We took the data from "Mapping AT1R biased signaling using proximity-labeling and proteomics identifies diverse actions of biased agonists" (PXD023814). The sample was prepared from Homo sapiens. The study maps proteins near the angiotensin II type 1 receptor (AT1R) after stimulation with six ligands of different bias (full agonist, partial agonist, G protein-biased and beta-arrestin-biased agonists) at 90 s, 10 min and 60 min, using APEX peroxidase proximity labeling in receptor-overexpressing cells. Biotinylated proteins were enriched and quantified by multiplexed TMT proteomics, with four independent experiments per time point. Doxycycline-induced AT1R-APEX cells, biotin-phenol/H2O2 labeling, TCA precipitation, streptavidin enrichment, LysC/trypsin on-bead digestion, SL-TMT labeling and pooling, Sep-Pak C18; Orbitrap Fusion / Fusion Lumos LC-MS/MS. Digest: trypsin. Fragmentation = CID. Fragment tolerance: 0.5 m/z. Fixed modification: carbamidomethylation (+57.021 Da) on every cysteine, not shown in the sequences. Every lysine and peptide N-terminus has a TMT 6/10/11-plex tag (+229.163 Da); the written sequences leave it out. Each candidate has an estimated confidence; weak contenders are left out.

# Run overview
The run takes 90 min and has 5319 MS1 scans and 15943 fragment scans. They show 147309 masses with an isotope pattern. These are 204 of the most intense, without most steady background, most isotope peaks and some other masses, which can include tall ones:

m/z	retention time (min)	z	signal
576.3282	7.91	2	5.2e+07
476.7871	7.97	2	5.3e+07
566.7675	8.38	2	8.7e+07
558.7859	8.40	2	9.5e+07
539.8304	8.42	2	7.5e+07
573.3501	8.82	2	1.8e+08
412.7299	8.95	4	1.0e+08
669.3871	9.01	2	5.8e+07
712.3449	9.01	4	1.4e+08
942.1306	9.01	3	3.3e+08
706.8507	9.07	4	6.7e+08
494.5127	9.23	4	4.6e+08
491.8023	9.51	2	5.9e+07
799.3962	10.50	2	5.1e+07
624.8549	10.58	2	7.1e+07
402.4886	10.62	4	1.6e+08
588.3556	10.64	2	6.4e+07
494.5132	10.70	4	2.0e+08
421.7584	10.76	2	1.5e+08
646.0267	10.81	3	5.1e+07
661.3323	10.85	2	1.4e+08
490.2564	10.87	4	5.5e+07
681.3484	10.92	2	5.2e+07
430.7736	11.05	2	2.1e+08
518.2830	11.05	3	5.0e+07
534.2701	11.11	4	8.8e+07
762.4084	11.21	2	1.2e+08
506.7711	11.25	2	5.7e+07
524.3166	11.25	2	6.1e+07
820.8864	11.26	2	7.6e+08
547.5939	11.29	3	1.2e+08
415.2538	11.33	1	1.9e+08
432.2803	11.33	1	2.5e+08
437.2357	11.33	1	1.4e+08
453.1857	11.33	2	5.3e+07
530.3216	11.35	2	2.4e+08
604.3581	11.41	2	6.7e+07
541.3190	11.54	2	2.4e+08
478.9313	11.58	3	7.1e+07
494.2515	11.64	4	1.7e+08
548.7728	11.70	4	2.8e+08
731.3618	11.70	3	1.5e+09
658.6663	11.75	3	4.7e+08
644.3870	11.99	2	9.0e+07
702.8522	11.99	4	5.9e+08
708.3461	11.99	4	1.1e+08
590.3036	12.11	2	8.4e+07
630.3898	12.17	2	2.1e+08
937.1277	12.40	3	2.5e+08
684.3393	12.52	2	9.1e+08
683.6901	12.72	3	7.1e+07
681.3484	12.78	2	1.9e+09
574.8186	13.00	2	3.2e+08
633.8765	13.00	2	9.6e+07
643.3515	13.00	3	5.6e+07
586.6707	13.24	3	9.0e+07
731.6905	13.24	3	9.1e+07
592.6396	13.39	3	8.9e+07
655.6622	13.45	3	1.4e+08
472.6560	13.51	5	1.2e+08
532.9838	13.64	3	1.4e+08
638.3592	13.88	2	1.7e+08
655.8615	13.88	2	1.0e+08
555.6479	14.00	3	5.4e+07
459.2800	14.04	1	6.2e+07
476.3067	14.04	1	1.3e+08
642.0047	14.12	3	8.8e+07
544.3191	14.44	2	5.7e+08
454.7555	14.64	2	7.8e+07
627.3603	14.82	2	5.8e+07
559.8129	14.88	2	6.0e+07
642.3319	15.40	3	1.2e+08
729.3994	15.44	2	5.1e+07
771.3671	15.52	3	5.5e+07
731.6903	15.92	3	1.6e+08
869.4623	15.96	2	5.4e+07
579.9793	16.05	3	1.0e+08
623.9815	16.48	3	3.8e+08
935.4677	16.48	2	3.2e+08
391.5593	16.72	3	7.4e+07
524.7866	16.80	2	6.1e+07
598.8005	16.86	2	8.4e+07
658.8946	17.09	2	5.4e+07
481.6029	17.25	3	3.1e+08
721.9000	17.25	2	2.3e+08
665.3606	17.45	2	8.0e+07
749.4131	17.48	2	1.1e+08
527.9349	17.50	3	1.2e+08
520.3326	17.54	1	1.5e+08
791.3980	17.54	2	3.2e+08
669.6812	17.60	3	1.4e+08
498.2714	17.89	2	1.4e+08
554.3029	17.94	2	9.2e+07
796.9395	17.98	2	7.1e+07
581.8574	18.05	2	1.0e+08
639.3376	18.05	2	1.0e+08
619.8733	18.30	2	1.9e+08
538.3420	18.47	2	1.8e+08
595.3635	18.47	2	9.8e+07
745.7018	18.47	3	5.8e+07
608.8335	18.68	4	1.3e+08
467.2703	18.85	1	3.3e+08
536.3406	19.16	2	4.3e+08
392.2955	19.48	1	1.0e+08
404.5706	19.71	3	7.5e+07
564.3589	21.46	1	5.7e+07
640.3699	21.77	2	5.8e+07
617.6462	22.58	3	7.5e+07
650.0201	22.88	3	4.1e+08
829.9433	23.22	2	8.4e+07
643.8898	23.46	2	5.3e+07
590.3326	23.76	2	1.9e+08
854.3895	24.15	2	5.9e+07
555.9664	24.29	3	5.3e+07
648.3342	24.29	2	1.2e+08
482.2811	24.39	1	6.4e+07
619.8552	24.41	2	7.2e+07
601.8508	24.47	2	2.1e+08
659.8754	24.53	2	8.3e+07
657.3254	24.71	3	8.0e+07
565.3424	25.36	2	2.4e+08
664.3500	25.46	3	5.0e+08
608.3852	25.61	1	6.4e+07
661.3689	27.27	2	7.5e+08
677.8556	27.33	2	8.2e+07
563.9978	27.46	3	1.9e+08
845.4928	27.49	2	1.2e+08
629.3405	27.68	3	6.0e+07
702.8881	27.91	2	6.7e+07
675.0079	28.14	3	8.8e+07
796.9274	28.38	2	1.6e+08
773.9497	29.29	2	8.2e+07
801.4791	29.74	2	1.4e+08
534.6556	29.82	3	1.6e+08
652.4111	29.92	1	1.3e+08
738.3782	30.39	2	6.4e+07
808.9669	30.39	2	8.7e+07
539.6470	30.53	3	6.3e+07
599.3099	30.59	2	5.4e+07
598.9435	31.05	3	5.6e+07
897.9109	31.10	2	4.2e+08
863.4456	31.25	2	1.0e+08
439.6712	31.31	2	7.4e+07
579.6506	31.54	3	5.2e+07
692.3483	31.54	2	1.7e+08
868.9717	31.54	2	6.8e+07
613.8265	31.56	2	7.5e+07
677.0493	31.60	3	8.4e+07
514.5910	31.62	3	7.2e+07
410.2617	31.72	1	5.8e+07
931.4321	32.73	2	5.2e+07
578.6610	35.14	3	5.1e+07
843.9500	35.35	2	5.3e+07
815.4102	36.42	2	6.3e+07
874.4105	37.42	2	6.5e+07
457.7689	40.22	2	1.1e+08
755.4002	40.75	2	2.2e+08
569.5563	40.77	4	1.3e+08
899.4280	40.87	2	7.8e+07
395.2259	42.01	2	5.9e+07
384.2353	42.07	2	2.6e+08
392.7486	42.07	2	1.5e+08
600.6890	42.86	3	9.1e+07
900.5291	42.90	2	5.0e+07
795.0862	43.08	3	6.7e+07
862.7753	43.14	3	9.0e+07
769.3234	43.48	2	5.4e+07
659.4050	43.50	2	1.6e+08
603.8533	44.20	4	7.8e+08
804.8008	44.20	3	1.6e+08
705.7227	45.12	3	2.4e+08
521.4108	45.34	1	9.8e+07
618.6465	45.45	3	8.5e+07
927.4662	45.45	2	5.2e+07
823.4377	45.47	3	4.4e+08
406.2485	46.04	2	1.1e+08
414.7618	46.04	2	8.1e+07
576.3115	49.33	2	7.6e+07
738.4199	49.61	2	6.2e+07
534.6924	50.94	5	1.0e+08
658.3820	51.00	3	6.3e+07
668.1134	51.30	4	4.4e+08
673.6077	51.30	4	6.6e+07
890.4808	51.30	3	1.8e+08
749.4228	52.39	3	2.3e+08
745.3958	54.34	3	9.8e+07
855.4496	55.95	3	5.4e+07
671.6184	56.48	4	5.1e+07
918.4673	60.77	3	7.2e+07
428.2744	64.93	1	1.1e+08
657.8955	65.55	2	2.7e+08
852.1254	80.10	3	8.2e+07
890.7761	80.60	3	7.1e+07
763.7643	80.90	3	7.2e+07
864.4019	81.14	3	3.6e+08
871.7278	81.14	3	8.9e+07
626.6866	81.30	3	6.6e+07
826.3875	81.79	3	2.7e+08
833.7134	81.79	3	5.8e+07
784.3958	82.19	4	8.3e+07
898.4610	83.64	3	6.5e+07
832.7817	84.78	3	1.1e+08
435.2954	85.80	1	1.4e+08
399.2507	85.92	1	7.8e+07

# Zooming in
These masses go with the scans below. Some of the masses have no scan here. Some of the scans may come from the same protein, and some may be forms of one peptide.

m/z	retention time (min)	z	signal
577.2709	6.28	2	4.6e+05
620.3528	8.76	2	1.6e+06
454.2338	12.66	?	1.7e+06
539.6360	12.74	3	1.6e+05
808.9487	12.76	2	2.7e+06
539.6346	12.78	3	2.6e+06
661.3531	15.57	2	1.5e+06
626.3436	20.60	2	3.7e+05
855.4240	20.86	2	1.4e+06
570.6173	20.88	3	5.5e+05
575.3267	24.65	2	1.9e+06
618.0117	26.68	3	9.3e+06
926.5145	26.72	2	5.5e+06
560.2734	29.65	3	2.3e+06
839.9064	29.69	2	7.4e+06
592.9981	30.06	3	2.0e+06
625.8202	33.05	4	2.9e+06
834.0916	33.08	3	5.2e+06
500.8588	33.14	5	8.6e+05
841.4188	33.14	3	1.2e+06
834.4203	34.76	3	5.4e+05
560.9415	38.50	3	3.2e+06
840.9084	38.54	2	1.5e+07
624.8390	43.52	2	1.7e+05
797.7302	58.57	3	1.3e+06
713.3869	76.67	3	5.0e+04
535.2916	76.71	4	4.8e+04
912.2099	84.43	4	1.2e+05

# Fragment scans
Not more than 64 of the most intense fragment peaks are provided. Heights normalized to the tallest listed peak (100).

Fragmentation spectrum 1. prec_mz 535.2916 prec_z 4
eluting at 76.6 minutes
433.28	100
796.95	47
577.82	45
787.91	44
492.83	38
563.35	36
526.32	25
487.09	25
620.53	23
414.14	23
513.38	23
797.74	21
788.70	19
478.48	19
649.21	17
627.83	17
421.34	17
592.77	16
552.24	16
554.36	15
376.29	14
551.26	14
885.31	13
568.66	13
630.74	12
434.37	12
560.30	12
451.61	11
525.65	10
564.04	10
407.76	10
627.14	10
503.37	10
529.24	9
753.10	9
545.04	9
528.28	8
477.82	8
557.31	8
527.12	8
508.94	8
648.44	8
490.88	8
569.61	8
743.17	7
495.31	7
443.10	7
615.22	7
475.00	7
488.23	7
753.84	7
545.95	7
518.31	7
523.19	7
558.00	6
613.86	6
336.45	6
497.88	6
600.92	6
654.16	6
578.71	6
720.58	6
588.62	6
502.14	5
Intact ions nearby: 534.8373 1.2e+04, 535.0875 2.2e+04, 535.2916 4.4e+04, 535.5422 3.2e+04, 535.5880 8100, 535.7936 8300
What it could be:
1. GTVPDDAVEALADSLGK with a sodium ion in place of a proton (+21.982 Da); the site is not settled: good
Protein: Calpastatin (CAST, P20810)
Explained peaks:
y(2)+ 433.28
b(14)++ 796.95
y(9)++ 577.82
b(14)-H2O++ 787.91
b(8)++ 492.83
b(3)+ 487.09
y(8)++ 513.38
b(11)++ 649.21
y(6)++ 421.34
b(10)++ 592.77
y(1)+ 376.29
b(7)+ 885.31
y(2)+ isotope 434.37
y(10)++ 627.14
y(3)-H2O+ 528.28
y(7)++ 477.82
b(9)++ 557.31
b(3)+ isotope 488.23
y(12)++ 720.58

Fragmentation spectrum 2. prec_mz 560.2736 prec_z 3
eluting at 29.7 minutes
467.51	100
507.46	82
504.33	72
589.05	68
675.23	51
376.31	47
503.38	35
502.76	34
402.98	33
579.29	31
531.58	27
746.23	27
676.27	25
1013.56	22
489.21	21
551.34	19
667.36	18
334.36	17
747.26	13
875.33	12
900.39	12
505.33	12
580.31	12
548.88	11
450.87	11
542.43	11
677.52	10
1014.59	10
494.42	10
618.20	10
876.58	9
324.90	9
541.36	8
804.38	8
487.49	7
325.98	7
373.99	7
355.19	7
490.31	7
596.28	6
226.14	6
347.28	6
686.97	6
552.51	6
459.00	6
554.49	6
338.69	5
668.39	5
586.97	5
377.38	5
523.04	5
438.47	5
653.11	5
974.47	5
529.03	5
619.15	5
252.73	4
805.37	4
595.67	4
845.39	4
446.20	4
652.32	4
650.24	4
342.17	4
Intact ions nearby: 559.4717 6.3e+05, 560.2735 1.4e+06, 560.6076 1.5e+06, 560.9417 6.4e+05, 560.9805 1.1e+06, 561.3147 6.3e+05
What it could be:
1. YWPQEAGEYAVH: firm
Protein: Filamin-A (FLNA, P21333)
Explained peaks:
y(6)+ 675.23
b(2)+ 579.29
b(7)++ 531.58
y(7)+ 746.23
y(4)+ 489.21
y(7)+ isotope 747.26
y(8)+ 875.33
b(2)+ isotope 580.31
y(5)+ 618.20
b(4)+ 804.38
y(4)+ isotope 490.31
y(5)+ isotope 619.15
b(4)+ isotope 805.37

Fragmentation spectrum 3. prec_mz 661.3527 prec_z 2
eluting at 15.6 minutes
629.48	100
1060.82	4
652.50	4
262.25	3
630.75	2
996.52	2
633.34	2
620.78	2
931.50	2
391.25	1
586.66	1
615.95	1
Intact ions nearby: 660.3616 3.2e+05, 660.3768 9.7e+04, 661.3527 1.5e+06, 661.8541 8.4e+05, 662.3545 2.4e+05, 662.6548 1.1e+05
What it could be:
1. LQM[Oxidation]ALEESR: good
Protein: Epsin-2 (EPN2, O95208)
Explained peaks:
b(7)+ 1060.82
p-H2O++ 652.50
y(2)+ 262.25
b(6)+ 931.50
y(3)+ 391.25

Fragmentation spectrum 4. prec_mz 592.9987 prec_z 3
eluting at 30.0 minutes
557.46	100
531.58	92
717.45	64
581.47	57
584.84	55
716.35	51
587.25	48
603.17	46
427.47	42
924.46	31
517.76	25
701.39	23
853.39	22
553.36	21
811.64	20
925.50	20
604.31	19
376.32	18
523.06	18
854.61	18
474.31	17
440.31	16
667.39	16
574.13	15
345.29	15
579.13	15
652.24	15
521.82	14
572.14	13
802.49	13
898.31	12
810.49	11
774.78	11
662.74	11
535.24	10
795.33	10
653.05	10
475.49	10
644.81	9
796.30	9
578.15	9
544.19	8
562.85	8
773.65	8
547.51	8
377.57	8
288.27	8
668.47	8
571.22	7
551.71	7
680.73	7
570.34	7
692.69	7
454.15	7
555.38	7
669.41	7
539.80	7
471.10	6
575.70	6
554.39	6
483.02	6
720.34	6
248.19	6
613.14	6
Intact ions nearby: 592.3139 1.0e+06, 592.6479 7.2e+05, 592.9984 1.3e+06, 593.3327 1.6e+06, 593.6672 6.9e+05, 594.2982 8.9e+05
What it could be:
1. PLLNQEHLEELGR: firm
Protein: Solute carrier family 26 member 6 (SLC26A6, Q9BXS9)
Explained peaks:
b(7)++ 531.58
y(6)+ 716.35
p-H2O+++ 587.25
y(5)+ 603.17
y(7)++ 427.47
b(6)+ 924.46
y(7)+ 853.39
b(3)+ 553.36
b(6)+ isotope 925.50
y(5)+ isotope 604.31
y(4)+ 474.31
b(2)+ 440.31
b(4)+ 667.39
y(3)+ 345.29
b(9)++ 652.24
b(11)++ 773.65
b(4)+ isotope 668.47
b(3)+ isotope 554.39

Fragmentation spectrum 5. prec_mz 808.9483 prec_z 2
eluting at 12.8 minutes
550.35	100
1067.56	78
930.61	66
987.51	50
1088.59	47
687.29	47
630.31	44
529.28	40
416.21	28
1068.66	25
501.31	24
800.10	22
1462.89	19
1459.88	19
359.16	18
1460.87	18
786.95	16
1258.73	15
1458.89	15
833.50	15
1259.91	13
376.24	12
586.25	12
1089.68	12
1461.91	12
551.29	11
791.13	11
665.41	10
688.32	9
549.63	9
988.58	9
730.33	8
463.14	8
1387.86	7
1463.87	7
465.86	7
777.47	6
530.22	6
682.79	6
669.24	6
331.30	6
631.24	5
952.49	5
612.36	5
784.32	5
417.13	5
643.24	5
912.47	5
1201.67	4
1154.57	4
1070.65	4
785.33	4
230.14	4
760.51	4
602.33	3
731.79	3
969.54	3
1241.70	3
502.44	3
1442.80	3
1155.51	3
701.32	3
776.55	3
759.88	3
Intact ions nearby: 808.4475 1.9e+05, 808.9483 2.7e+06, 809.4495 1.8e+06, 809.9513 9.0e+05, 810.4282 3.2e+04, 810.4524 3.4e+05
What it could be:
1. EGITGPPADSSK: firm
Protein: Calpastatin (CAST, P20810)
Explained peaks:
y(3)+ 550.35
b(9)+ 1067.56
y(7)+ 930.61
y(8)+ 987.51
y(9)+ 1088.59
b(5)+ 687.29
b(4)+ 630.31
b(3)+ 529.28
b(2)+ 416.21
b(9)+ isotope 1068.66
a(3)+ 501.31
p-H2O++ 800.10
b(1)+ 359.16
y(11)+ 1258.73
y(6)+ 833.50
y(11)+ isotope 1259.91
y(1)+ 376.24
y(9)+ isotope 1089.68
y(3)+ isotope 551.29
y(4)+ 665.41
b(5)+ isotope 688.32
y(8)+ isotope 988.58
y(2)+ 463.14
y(7)++ 465.86
b(3)+ isotope 530.22
b(5)-H2O+ 669.24
a(1)+ 331.30
b(4)+ isotope 631.24
b(8)+ 952.49
b(4)-H2O+ 612.36
b(6)+ 784.32
b(2)+ isotope 417.13
y(7)-H2O+ 912.47
y(10)+ 1201.67
b(10)+ 1154.57
y(9)-H2O+ 1070.65
a(4)+ 602.33
y(8)-H2O+ 969.54
b(10)+ isotope 1155.51

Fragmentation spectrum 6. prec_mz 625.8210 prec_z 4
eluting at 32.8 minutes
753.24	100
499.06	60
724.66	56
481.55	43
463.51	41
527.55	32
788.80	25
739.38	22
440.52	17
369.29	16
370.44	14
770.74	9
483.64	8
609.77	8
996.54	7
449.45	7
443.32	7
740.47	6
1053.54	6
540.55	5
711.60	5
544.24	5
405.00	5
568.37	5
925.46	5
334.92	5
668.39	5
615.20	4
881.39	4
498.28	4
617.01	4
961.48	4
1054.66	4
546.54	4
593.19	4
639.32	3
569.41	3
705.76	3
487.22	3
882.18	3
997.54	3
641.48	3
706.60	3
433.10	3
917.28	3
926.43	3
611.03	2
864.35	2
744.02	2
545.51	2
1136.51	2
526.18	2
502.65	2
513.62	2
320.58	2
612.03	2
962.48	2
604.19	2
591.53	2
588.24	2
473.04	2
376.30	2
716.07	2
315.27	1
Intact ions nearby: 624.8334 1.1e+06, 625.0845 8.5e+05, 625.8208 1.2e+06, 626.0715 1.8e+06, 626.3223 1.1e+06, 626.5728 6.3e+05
What it could be:
1. AAAPQAWAGPMEEPPQAQAPPR: firm
Protein: Drebrin (DBN1, Q16643)
Explained peaks:
y(14)++ 753.24
b(8)++ 499.06
y(13)++ 724.66
y(9)++ 481.55
b(7)++ 463.51
b(9)++ 527.55
y(15)++ 788.80
b(6)+ 739.38
y(4)+ 440.52
y(3)+ 369.29
b(13)++ 770.74
b(8)+ 996.54
b(3)+ 443.32
b(6)+ isotope 740.47
b(9)+ 1053.54
b(4)+ 540.55
y(5)+ 568.37
b(7)+ 925.46
b(5)+ 668.39
y(9)+ 961.48
b(9)+ isotope 1054.66
y(6)+ 639.32
b(8)+ isotope 997.54
b(11)++ 641.48
b(7)+ isotope 926.43
y(9)+ isotope 962.48

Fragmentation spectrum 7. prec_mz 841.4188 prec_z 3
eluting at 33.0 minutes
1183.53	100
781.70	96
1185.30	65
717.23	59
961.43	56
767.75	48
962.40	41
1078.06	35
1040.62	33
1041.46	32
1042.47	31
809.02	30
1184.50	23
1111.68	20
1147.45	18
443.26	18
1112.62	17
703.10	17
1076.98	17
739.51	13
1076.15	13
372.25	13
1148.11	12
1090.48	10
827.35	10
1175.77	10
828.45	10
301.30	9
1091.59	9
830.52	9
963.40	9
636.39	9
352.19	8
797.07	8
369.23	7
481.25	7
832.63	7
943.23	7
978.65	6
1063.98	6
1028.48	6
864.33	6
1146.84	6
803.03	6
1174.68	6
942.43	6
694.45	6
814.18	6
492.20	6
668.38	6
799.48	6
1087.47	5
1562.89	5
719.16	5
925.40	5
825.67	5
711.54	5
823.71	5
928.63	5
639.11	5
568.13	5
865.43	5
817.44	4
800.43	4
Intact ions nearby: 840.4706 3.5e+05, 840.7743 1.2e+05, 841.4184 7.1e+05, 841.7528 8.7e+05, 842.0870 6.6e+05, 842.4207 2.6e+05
Compared with scan 6, this peptide measures about 21.98 Da heavier. Shared peaks include that scan's b(3)+, b(5)+, b(6)+, b(7)+, y(3)+, y(9)+ and y(9)++. Moved by the same mass, divided by the ion's charge: scan 6's b(13)++ to 781.70, y(15)++ to 799.48.
What it could be:
1. AAAPQAWAGPMEEPPQAQAPPR with a sodium ion in place of a proton (+21.982 Da); the site is not settled: good
Protein: Drebrin (DBN1, Q16643)
Explained peaks:
b(13)++ 781.70
y(9)+ 961.43
y(7)+ 767.75
y(9)+ isotope 962.40
y(19)++ 1040.62
y(21)++ 1111.68
b(3)+ 443.26
b(6)+ 739.51
y(20)++ 1076.15
b(2)+ 372.25
b(1)+ 301.30
y(3)-NH3+ 352.19
y(3)+ 369.23
y(9)++ 481.25
y(8)+ 864.33
b(21)++ 1174.68
b(16)++ 942.43
b(5)+ 668.38
y(15)++ 799.48
b(7)+ 925.40
a(6)+ 711.54
y(8)+ isotope 865.43

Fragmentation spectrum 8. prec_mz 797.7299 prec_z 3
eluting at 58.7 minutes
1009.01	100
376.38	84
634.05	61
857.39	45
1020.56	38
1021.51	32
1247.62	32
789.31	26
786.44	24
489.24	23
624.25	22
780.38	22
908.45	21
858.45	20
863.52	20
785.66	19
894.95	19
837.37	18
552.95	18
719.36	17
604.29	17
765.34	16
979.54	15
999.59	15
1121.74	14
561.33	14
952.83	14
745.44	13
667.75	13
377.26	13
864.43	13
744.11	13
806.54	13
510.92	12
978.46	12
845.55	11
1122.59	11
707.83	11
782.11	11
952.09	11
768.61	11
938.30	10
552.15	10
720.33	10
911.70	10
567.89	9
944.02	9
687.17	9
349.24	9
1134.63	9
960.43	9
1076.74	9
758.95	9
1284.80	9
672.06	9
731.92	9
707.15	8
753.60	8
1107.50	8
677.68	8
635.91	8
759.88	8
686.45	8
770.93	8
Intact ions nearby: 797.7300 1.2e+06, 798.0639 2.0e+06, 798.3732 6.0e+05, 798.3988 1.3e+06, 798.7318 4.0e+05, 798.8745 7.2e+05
What it could be:
1. AADWALYTYEDGSDDLK: firm
Protein: Drebrin (DBN1, Q16643)
Explained peaks:
y(1)+ 376.38
b(9)-H2O++ 634.05
b(6)+ 857.39
b(7)+ 1020.56
y(2)+ 489.24
b(6)+ isotope 858.45
y(6)+ 863.52
y(4)+ 719.36
y(3)+ 604.29
b(16)-H2O++ 999.59
b(8)+ 1121.74
b(8)++ 561.33
y(14)++ 952.83
y(1)+ isotope 377.26
y(6)+ isotope 864.43
y(5)+ 806.54
y(7)+ 978.46
b(8)+ isotope 1122.59
b(15)++ 952.09
y(4)+ isotope 720.33
y(7)-H2O+ 960.43
b(9)+ 1284.80
y(8)+ 1107.50
y(9)++ 635.91
y(10)++ 686.45

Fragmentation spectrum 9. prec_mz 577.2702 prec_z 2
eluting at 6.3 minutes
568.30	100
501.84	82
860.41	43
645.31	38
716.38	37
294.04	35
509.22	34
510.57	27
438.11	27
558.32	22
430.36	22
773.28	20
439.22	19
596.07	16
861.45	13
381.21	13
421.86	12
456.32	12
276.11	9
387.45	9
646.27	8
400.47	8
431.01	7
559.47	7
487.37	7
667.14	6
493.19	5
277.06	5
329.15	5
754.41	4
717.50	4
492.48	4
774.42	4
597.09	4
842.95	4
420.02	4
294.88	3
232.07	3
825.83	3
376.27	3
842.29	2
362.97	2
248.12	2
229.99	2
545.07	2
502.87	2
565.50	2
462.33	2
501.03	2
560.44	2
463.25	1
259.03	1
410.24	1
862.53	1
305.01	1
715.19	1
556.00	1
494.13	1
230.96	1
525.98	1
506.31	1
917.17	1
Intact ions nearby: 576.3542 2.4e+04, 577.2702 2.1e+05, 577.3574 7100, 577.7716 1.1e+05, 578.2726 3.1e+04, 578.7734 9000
What it could be:
1. VASASAGSCD: firm
Protein: Drebrin (DBN1, Q16643)
Explained peaks:
p-H2O++ 568.30
b(8)+ 860.41
b(5)+ 645.31
b(6)+ 716.38
y(2)+ 294.04
y(5)+ 509.22
y(4)+ 438.11
b(4)+ 558.32
b(7)+ 773.28
y(6)+ 596.07
b(8)+ isotope 861.45
y(3)+ 381.21
y(2)-H2O+ 276.11
b(5)+ isotope 646.27
b(4)+ isotope 559.47
b(3)+ 487.37
y(7)+ 667.14
b(1)+ 329.15
y(8)+ 754.41
b(6)+ isotope 717.50
b(7)+ isotope 774.42
y(6)+ isotope 597.09
y(4)-H2O+ 420.02
b(8)-H2O+ 842.29
y(3)-H2O+ 362.97

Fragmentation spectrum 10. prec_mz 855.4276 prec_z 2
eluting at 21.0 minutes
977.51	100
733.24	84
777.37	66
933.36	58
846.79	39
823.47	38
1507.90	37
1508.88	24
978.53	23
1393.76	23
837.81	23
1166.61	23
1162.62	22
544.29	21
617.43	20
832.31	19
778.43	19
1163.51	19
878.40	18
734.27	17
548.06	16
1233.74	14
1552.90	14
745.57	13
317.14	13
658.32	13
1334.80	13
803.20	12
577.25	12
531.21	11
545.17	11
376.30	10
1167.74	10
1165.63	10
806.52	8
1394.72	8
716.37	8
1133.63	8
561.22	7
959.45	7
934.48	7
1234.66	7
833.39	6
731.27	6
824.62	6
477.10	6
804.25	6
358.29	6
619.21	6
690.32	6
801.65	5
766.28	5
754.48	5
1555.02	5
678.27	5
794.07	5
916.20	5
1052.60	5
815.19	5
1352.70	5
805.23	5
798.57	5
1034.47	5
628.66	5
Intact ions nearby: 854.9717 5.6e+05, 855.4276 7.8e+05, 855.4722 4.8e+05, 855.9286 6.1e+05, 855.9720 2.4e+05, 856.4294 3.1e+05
What it could be:
1. SPYTVTVGQACNPS: good
Protein: Filamin-A (FLNA, P21333)
Explained peaks:
b(7)+ 977.51
y(7)+ 733.24
b(5)+ 777.37
y(9)+ 933.36
p-H2O++ 846.79
b(12)+ 1507.90
b(12)+ isotope 1508.88
b(7)+ isotope 978.53
b(11)+ or y(13)+ 1393.76
b(9)+ 1162.62
y(8)+ 832.31
b(5)+ isotope 778.43
b(9)+ isotope 1163.51
b(6)+ 878.40
y(7)+ isotope 734.27
y(5)+ 548.06
b(10)+ 1233.74
y(3)+ or b(1)+ 317.14
b(3)+ 577.25
y(5)-NH3+ 531.21
b(7)-H2O+ 959.45
y(9)+ isotope 934.48
b(10)+ isotope 1234.66
y(8)+ isotope 833.39
y(4)+ 477.10
b(4)+ 678.27
b(8)+ 1034.47

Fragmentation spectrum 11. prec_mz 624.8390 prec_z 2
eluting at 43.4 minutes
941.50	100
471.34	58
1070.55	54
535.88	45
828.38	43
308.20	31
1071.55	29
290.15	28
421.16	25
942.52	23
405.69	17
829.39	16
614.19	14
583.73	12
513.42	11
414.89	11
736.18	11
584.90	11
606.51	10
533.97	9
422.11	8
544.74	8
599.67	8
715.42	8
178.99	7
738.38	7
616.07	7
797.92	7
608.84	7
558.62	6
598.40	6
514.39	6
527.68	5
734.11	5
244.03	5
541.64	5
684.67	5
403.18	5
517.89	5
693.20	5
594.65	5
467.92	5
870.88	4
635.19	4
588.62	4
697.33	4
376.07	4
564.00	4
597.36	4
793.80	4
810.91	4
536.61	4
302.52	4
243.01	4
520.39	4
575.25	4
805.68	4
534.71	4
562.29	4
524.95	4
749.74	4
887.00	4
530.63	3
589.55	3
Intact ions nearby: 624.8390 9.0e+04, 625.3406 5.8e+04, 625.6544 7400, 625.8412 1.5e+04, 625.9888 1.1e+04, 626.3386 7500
What it could be:
1. SPVTTLLEC: firm
Protein: Double-stranded RNA-specific adenosine deaminase (ADAR, P55265)
Explained peaks:
b(7)+ 941.50
b(8)+ 1070.55
b(6)+ 828.38
y(2)+ 308.20
b(8)+ isotope 1071.55
y(2)-H2O+ 290.15
y(3)+ 421.16
b(7)+ isotope 942.52
b(6)+ isotope 829.39
b(4)+ 614.19
b(3)+ 513.42
y(6)+ 736.18
y(4)+ 533.97
y(3)+ isotope 422.11
b(5)+ 715.42
y(1)+ 178.99
y(3)-H2O+ 403.18
y(5)+ 635.19
b(5)-H2O+ 697.33

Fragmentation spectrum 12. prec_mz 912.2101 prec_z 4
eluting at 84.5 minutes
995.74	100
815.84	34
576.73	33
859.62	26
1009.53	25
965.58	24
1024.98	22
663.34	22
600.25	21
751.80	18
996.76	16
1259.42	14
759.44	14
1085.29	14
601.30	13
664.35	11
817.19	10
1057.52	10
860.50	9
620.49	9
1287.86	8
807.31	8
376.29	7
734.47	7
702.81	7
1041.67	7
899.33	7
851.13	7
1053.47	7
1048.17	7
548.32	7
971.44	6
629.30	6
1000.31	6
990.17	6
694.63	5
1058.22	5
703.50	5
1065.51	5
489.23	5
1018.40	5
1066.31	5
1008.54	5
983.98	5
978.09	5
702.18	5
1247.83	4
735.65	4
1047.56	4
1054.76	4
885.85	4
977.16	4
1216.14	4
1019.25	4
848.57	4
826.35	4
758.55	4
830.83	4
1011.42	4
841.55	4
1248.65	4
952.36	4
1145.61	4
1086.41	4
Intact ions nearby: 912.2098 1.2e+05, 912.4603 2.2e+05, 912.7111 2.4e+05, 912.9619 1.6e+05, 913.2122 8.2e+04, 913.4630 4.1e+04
What it could be: not identified

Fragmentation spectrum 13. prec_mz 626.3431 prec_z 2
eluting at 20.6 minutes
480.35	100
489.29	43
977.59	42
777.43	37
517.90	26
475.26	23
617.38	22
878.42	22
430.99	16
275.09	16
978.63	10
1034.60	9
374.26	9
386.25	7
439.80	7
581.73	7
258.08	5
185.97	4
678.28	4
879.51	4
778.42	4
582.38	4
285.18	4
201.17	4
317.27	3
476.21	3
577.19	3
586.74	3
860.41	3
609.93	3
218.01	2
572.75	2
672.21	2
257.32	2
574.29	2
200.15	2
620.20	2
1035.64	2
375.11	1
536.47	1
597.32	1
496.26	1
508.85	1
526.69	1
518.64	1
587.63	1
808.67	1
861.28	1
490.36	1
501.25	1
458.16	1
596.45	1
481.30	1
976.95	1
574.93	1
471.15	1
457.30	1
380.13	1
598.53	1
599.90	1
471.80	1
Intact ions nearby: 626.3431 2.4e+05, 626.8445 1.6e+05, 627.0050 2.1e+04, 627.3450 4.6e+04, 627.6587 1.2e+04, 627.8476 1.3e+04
Relative to scan 10, the neutral mass is about 458.17 Da lighter. Recurring here: that scan's b(3)+, b(4)+, b(5)+, b(6)+, b(7)+ and b(8)+. Moved by the same mass: that scan's y(7)+ to 275.09 (y(3)+ here), y(8)+ to 374.26 (y(4)+ here), y(9)+ to 475.26 (y(5)+ here).
What it could be:
1. SPYTVTVGQA: firm
Protein: Filamin-A (FLNA, P21333)
Explained peaks:
b(7)+ 977.59
b(5)+ 777.43
y(5)+ 475.26
p-H2O++ 617.38
b(6)+ 878.42
y(3)+ 275.09
b(7)+ isotope 978.63
b(8)+ 1034.60
y(4)+ 374.26
a(2)+ 386.25
y(3)-NH3+ 258.08
b(4)+ 678.28
b(6)+ isotope 879.51
b(5)+ isotope 778.42
y(2)-NH3+ 201.17
b(1)+ 317.27
y(5)+ isotope 476.21
b(3)+ 577.19
b(6)-H2O+ 860.41
y(2)+ 218.01
b(8)+ isotope 1035.64
y(4)+ isotope 375.11
b(6)-H2O+ isotope 861.28

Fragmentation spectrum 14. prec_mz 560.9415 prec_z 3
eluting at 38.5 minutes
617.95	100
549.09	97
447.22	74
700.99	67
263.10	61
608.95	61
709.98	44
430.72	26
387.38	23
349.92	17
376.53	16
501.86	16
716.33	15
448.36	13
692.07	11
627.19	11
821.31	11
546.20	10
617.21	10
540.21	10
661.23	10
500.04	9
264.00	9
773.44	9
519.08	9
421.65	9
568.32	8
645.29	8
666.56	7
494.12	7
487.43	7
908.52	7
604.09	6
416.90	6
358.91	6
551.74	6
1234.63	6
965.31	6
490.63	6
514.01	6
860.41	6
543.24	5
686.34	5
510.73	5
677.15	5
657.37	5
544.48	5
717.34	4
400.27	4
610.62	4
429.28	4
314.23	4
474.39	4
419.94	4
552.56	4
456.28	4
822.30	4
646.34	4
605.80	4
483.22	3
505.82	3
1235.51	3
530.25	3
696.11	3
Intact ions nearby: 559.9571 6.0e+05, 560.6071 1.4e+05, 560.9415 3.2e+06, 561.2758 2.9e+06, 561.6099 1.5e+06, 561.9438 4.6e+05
Against scan 9, this peptide measures about 527.28 Da heavier. Shared peaks include scan 9's b(5)+, b(6)+, b(7)+ and b(8)+. Shifted by that mass: scan 9's y(2)+ to 821.31 (y(7)+ here), y(4)+ to 965.31 (y(9)+ here).
What it could be:
1. VASASAGSCDVPSPF: firm
Protein: Drebrin (DBN1, Q16643)
Explained peaks:
b(11)++ 617.95
y(4)+ 447.22
b(13)-H2O++ 700.99
y(2)+ 263.10
b(11)-H2O++ 608.95
b(13)++ 709.98
b(8)++ 430.72
b(7)++ 387.38
b(9)-H2O++ 501.86
b(6)+ 716.33
y(4)+ isotope 448.36
y(7)+ 821.31
y(5)+ 546.20
b(4)-H2O+ 540.21
y(6)+ 661.23
b(7)+ 773.44
b(8)-H2O++ 421.65
b(10)++ 568.32
b(5)+ 645.29
b(11)+ 1234.63
y(9)+ 965.31
b(8)+ 860.41
b(9)++ 510.73
b(12)-H2O++ 657.37
b(6)+ isotope 717.34
b(2)+ 400.27
y(7)+ isotope 822.30
b(5)+ isotope 646.34
b(11)+ isotope 1235.51
a(4)+ 530.25

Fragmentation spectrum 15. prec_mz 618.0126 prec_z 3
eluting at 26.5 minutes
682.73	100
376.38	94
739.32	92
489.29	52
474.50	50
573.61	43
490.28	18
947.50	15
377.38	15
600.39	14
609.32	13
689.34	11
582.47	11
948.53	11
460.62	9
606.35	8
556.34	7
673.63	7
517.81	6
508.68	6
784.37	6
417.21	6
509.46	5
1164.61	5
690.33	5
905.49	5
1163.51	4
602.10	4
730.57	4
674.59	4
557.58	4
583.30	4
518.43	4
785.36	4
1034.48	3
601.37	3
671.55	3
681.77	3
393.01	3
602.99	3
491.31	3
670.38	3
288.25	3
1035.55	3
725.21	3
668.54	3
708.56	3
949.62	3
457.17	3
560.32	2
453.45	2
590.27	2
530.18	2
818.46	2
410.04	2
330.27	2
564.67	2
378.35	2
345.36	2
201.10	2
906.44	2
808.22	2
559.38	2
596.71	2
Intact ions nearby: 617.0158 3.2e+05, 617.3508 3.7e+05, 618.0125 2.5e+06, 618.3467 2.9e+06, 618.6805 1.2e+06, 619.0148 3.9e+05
What it could be:
1. NIVNNYSEAEIK: firm
Protein: Epsin-2 (EPN2, O95208)
Explained peaks:
b(10)++ 682.73
y(1)+ 376.38
b(11)++ 739.32
y(2)+ 489.29
b(6)++ 474.50
b(8)-H2O++ 573.61
y(2)+ isotope 490.28
b(6)+ 947.50
y(1)+ isotope 377.38
y(3)-H2O+ 600.39
y(4)+ 689.34
b(8)++ 582.47
b(6)+ isotope 948.53
b(3)+ 556.34
b(7)++ 517.81
b(5)+ 784.37
y(8)-H2O+ 1164.61
y(4)+ isotope 690.33
y(6)+ 905.49
b(8)+ 1163.51
b(5)+ isotope 785.36
b(7)+ 1034.48
b(4)+ 670.38
b(7)+ isotope 1035.55
b(2)+ 457.17
y(6)++ 453.45
y(5)+ 818.46
y(6)+ isotope 906.44

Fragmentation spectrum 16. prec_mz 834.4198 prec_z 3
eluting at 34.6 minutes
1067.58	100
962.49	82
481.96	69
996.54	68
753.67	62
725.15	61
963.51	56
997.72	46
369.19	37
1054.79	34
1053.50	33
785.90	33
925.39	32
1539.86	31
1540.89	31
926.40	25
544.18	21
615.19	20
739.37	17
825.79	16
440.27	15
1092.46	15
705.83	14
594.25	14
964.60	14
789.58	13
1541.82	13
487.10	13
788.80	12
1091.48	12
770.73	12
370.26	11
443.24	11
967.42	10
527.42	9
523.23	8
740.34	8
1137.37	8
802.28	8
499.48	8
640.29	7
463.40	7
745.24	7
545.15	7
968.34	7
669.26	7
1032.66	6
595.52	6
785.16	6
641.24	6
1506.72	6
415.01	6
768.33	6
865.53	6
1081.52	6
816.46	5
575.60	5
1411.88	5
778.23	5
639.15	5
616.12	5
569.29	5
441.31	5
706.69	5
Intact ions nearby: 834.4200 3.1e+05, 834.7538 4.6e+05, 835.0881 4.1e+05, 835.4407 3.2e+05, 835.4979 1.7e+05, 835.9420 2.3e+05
Compared with scan 6, this peptide measures about 0.98 Da heavier. Recurring here: scan 6's b(9)++, b(13)++, y(3)+, y(4)+, y(9)++, y(13)++, y(14)++ and y(15)++.
What it could be:
1. AAAPQAWAGPMEEPPQAQ[Deamidated]APPR: fair
2. AAAPQAWAGPMEEPPQ[Deamidated]AQAPPR: speculative
The fragments leave the site open.
Protein: Drebrin (DBN1, Q16643)
Explained peaks (best match):
y(9)+ 962.49
y(9)++ 481.96
b(8)+ 996.54
y(14)++ 753.67
y(13)++ 725.15
y(9)+ isotope 963.51
b(8)+ isotope 997.72
y(3)+ 369.19
b(9)+ 1053.50
b(7)+ 925.39
b(13)+ 1539.86
b(13)+ isotope 1540.89
b(6)+ 739.37
y(4)+ 440.27
y(21)-NH3++ or y(21)-H2O++ 1092.46
b(12)++ 705.83
y(15)++ 788.80
y(10)+ 1091.48
b(13)++ 770.73
y(3)+ isotope 370.26
b(3)+ 443.24
b(17)++ 967.42
b(9)++ 527.42
b(6)+ isotope 740.34
y(6)+ 640.29
y(7)+ 768.33
y(8)+ 865.53
y(5)+ 569.29
y(4)+ isotope 441.31

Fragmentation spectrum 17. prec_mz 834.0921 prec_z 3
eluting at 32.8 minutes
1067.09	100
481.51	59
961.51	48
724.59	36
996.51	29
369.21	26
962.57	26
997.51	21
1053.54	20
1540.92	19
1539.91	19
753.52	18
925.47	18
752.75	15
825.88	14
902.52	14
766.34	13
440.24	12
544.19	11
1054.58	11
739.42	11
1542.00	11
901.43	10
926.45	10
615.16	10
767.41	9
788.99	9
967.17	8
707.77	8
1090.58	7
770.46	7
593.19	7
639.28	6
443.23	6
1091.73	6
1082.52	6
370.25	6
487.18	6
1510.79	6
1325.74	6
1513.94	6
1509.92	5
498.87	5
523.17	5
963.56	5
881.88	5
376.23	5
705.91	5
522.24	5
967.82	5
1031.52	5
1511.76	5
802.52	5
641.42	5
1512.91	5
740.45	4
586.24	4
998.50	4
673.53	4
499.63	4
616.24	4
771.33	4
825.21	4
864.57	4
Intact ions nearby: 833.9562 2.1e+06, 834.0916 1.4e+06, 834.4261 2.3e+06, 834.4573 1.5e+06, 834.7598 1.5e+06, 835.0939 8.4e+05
Same neutral mass as scan 6, at another charge and at about the same time. Recurring here: scan 6's b(13)++, y(3)+, y(4)+, y(6)+, y(9)+, y(9)++, y(13)++ and y(14)++.
What it could be:
1. AAAPQAWAGPMEEPPQAQAPPR: firm
Protein: Drebrin (DBN1, Q16643)
Explained peaks:
y(9)++ 481.51
y(9)+ 961.51
y(13)++ 724.59
b(8)+ 996.51
y(3)+ 369.21
y(9)+ isotope 962.57
b(8)+ isotope 997.51
b(9)+ 1053.54
b(7)+ 925.47
y(14)++ 752.75
y(4)+ 440.24
b(9)+ isotope 1054.58
b(6)+ 739.42
b(7)+ isotope 926.45
y(7)+ 767.41
b(17)++ 967.17
y(10)+ 1090.58
b(13)++ 770.46
y(6)+ 639.28
b(3)+ 443.23
y(10)+ isotope 1091.73
y(3)+ isotope 370.25
y(16)++ 881.88
b(12)++ 705.91
b(4)-H2O+ 522.24
b(11)++ 641.42
b(6)+ isotope 740.45
y(8)+ 864.57

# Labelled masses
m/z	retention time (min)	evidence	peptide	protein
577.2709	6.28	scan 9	VASASAGSCD	DBN1
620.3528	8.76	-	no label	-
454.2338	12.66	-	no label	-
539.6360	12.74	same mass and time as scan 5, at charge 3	EGITGPPADSSK	CAST
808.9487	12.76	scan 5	EGITGPPADSSK	CAST
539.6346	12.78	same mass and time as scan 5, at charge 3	EGITGPPADSSK	CAST
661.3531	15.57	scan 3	LQM[Oxidation]ALEESR	EPN2
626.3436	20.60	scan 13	SPYTVTVGQA	FLNA
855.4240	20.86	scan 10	SPYTVTVGQACNPS	FLNA
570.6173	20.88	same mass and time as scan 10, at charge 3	SPYTVTVGQACNPS	FLNA
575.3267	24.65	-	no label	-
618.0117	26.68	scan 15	NIVNNYSEAEIK	EPN2
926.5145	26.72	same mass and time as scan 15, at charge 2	NIVNNYSEAEIK	EPN2
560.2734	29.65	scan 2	YWPQEAGEYAVH	FLNA
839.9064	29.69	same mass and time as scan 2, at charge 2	YWPQEAGEYAVH	FLNA
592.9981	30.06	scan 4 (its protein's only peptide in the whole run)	PLLNQEHLEELGR	SLC26A6 (rests on one peptide)
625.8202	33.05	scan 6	AAAPQAWAGPMEEPPQAQAPPR	DBN1
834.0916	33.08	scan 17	AAAPQAWAGPMEEPPQAQAPPR	DBN1
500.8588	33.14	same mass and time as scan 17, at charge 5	AAAPQAWAGPMEEPPQAQAPPR	DBN1
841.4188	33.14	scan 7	AAAPQAWAGPMEEPPQAQAPPR, carrying a sodium ion in place of a proton (+21.982 Da) at an undetermined site	DBN1
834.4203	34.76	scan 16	AAAPQAWAGPMEEPPQAQ[Deamidated]APPR (site uncertain)	DBN1
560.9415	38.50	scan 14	VASASAGSCDVPSPF	DBN1
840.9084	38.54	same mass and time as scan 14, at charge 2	VASASAGSCDVPSPF	DBN1
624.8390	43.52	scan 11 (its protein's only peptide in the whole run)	SPVTTLLEC	ADAR (rests on one peptide)
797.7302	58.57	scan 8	AADWALYTYEDGSDDLK	DBN1
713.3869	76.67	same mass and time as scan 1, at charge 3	GTVPDDAVEALADSLGK with a sodium ion in place of a proton (+21.982 Da); the site is not settled	CAST
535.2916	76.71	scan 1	GTVPDDAVEALADSLGK with a sodium ion in place of a proton (+21.982 Da); the site is not settled	CAST
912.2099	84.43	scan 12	no label	-

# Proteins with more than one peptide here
- Scans 1 and 5: 2 peptides of Calpastatin (CAST, P20810). These scans cover residues 213-224 and 427-443 of its 708 residues.
- Scans 2, 10 and 13: 3 peptides of Filamin-A (FLNA, P21333). These scans cover residues 468-481 and 635-646 of its 2647 residues.
- Scans 3 and 15: 2 peptides of Epsin-2 (EPN2, O95208). These scans cover residues 12-23 and 305-313 of its 641 residues.
- Scans 6, 7, 8, 9, 14, 16 and 17: 4 peptides of Drebrin (DBN1, Q16643). These scans cover residues 26-42, 300-314 and 391-412 of its 649 residues.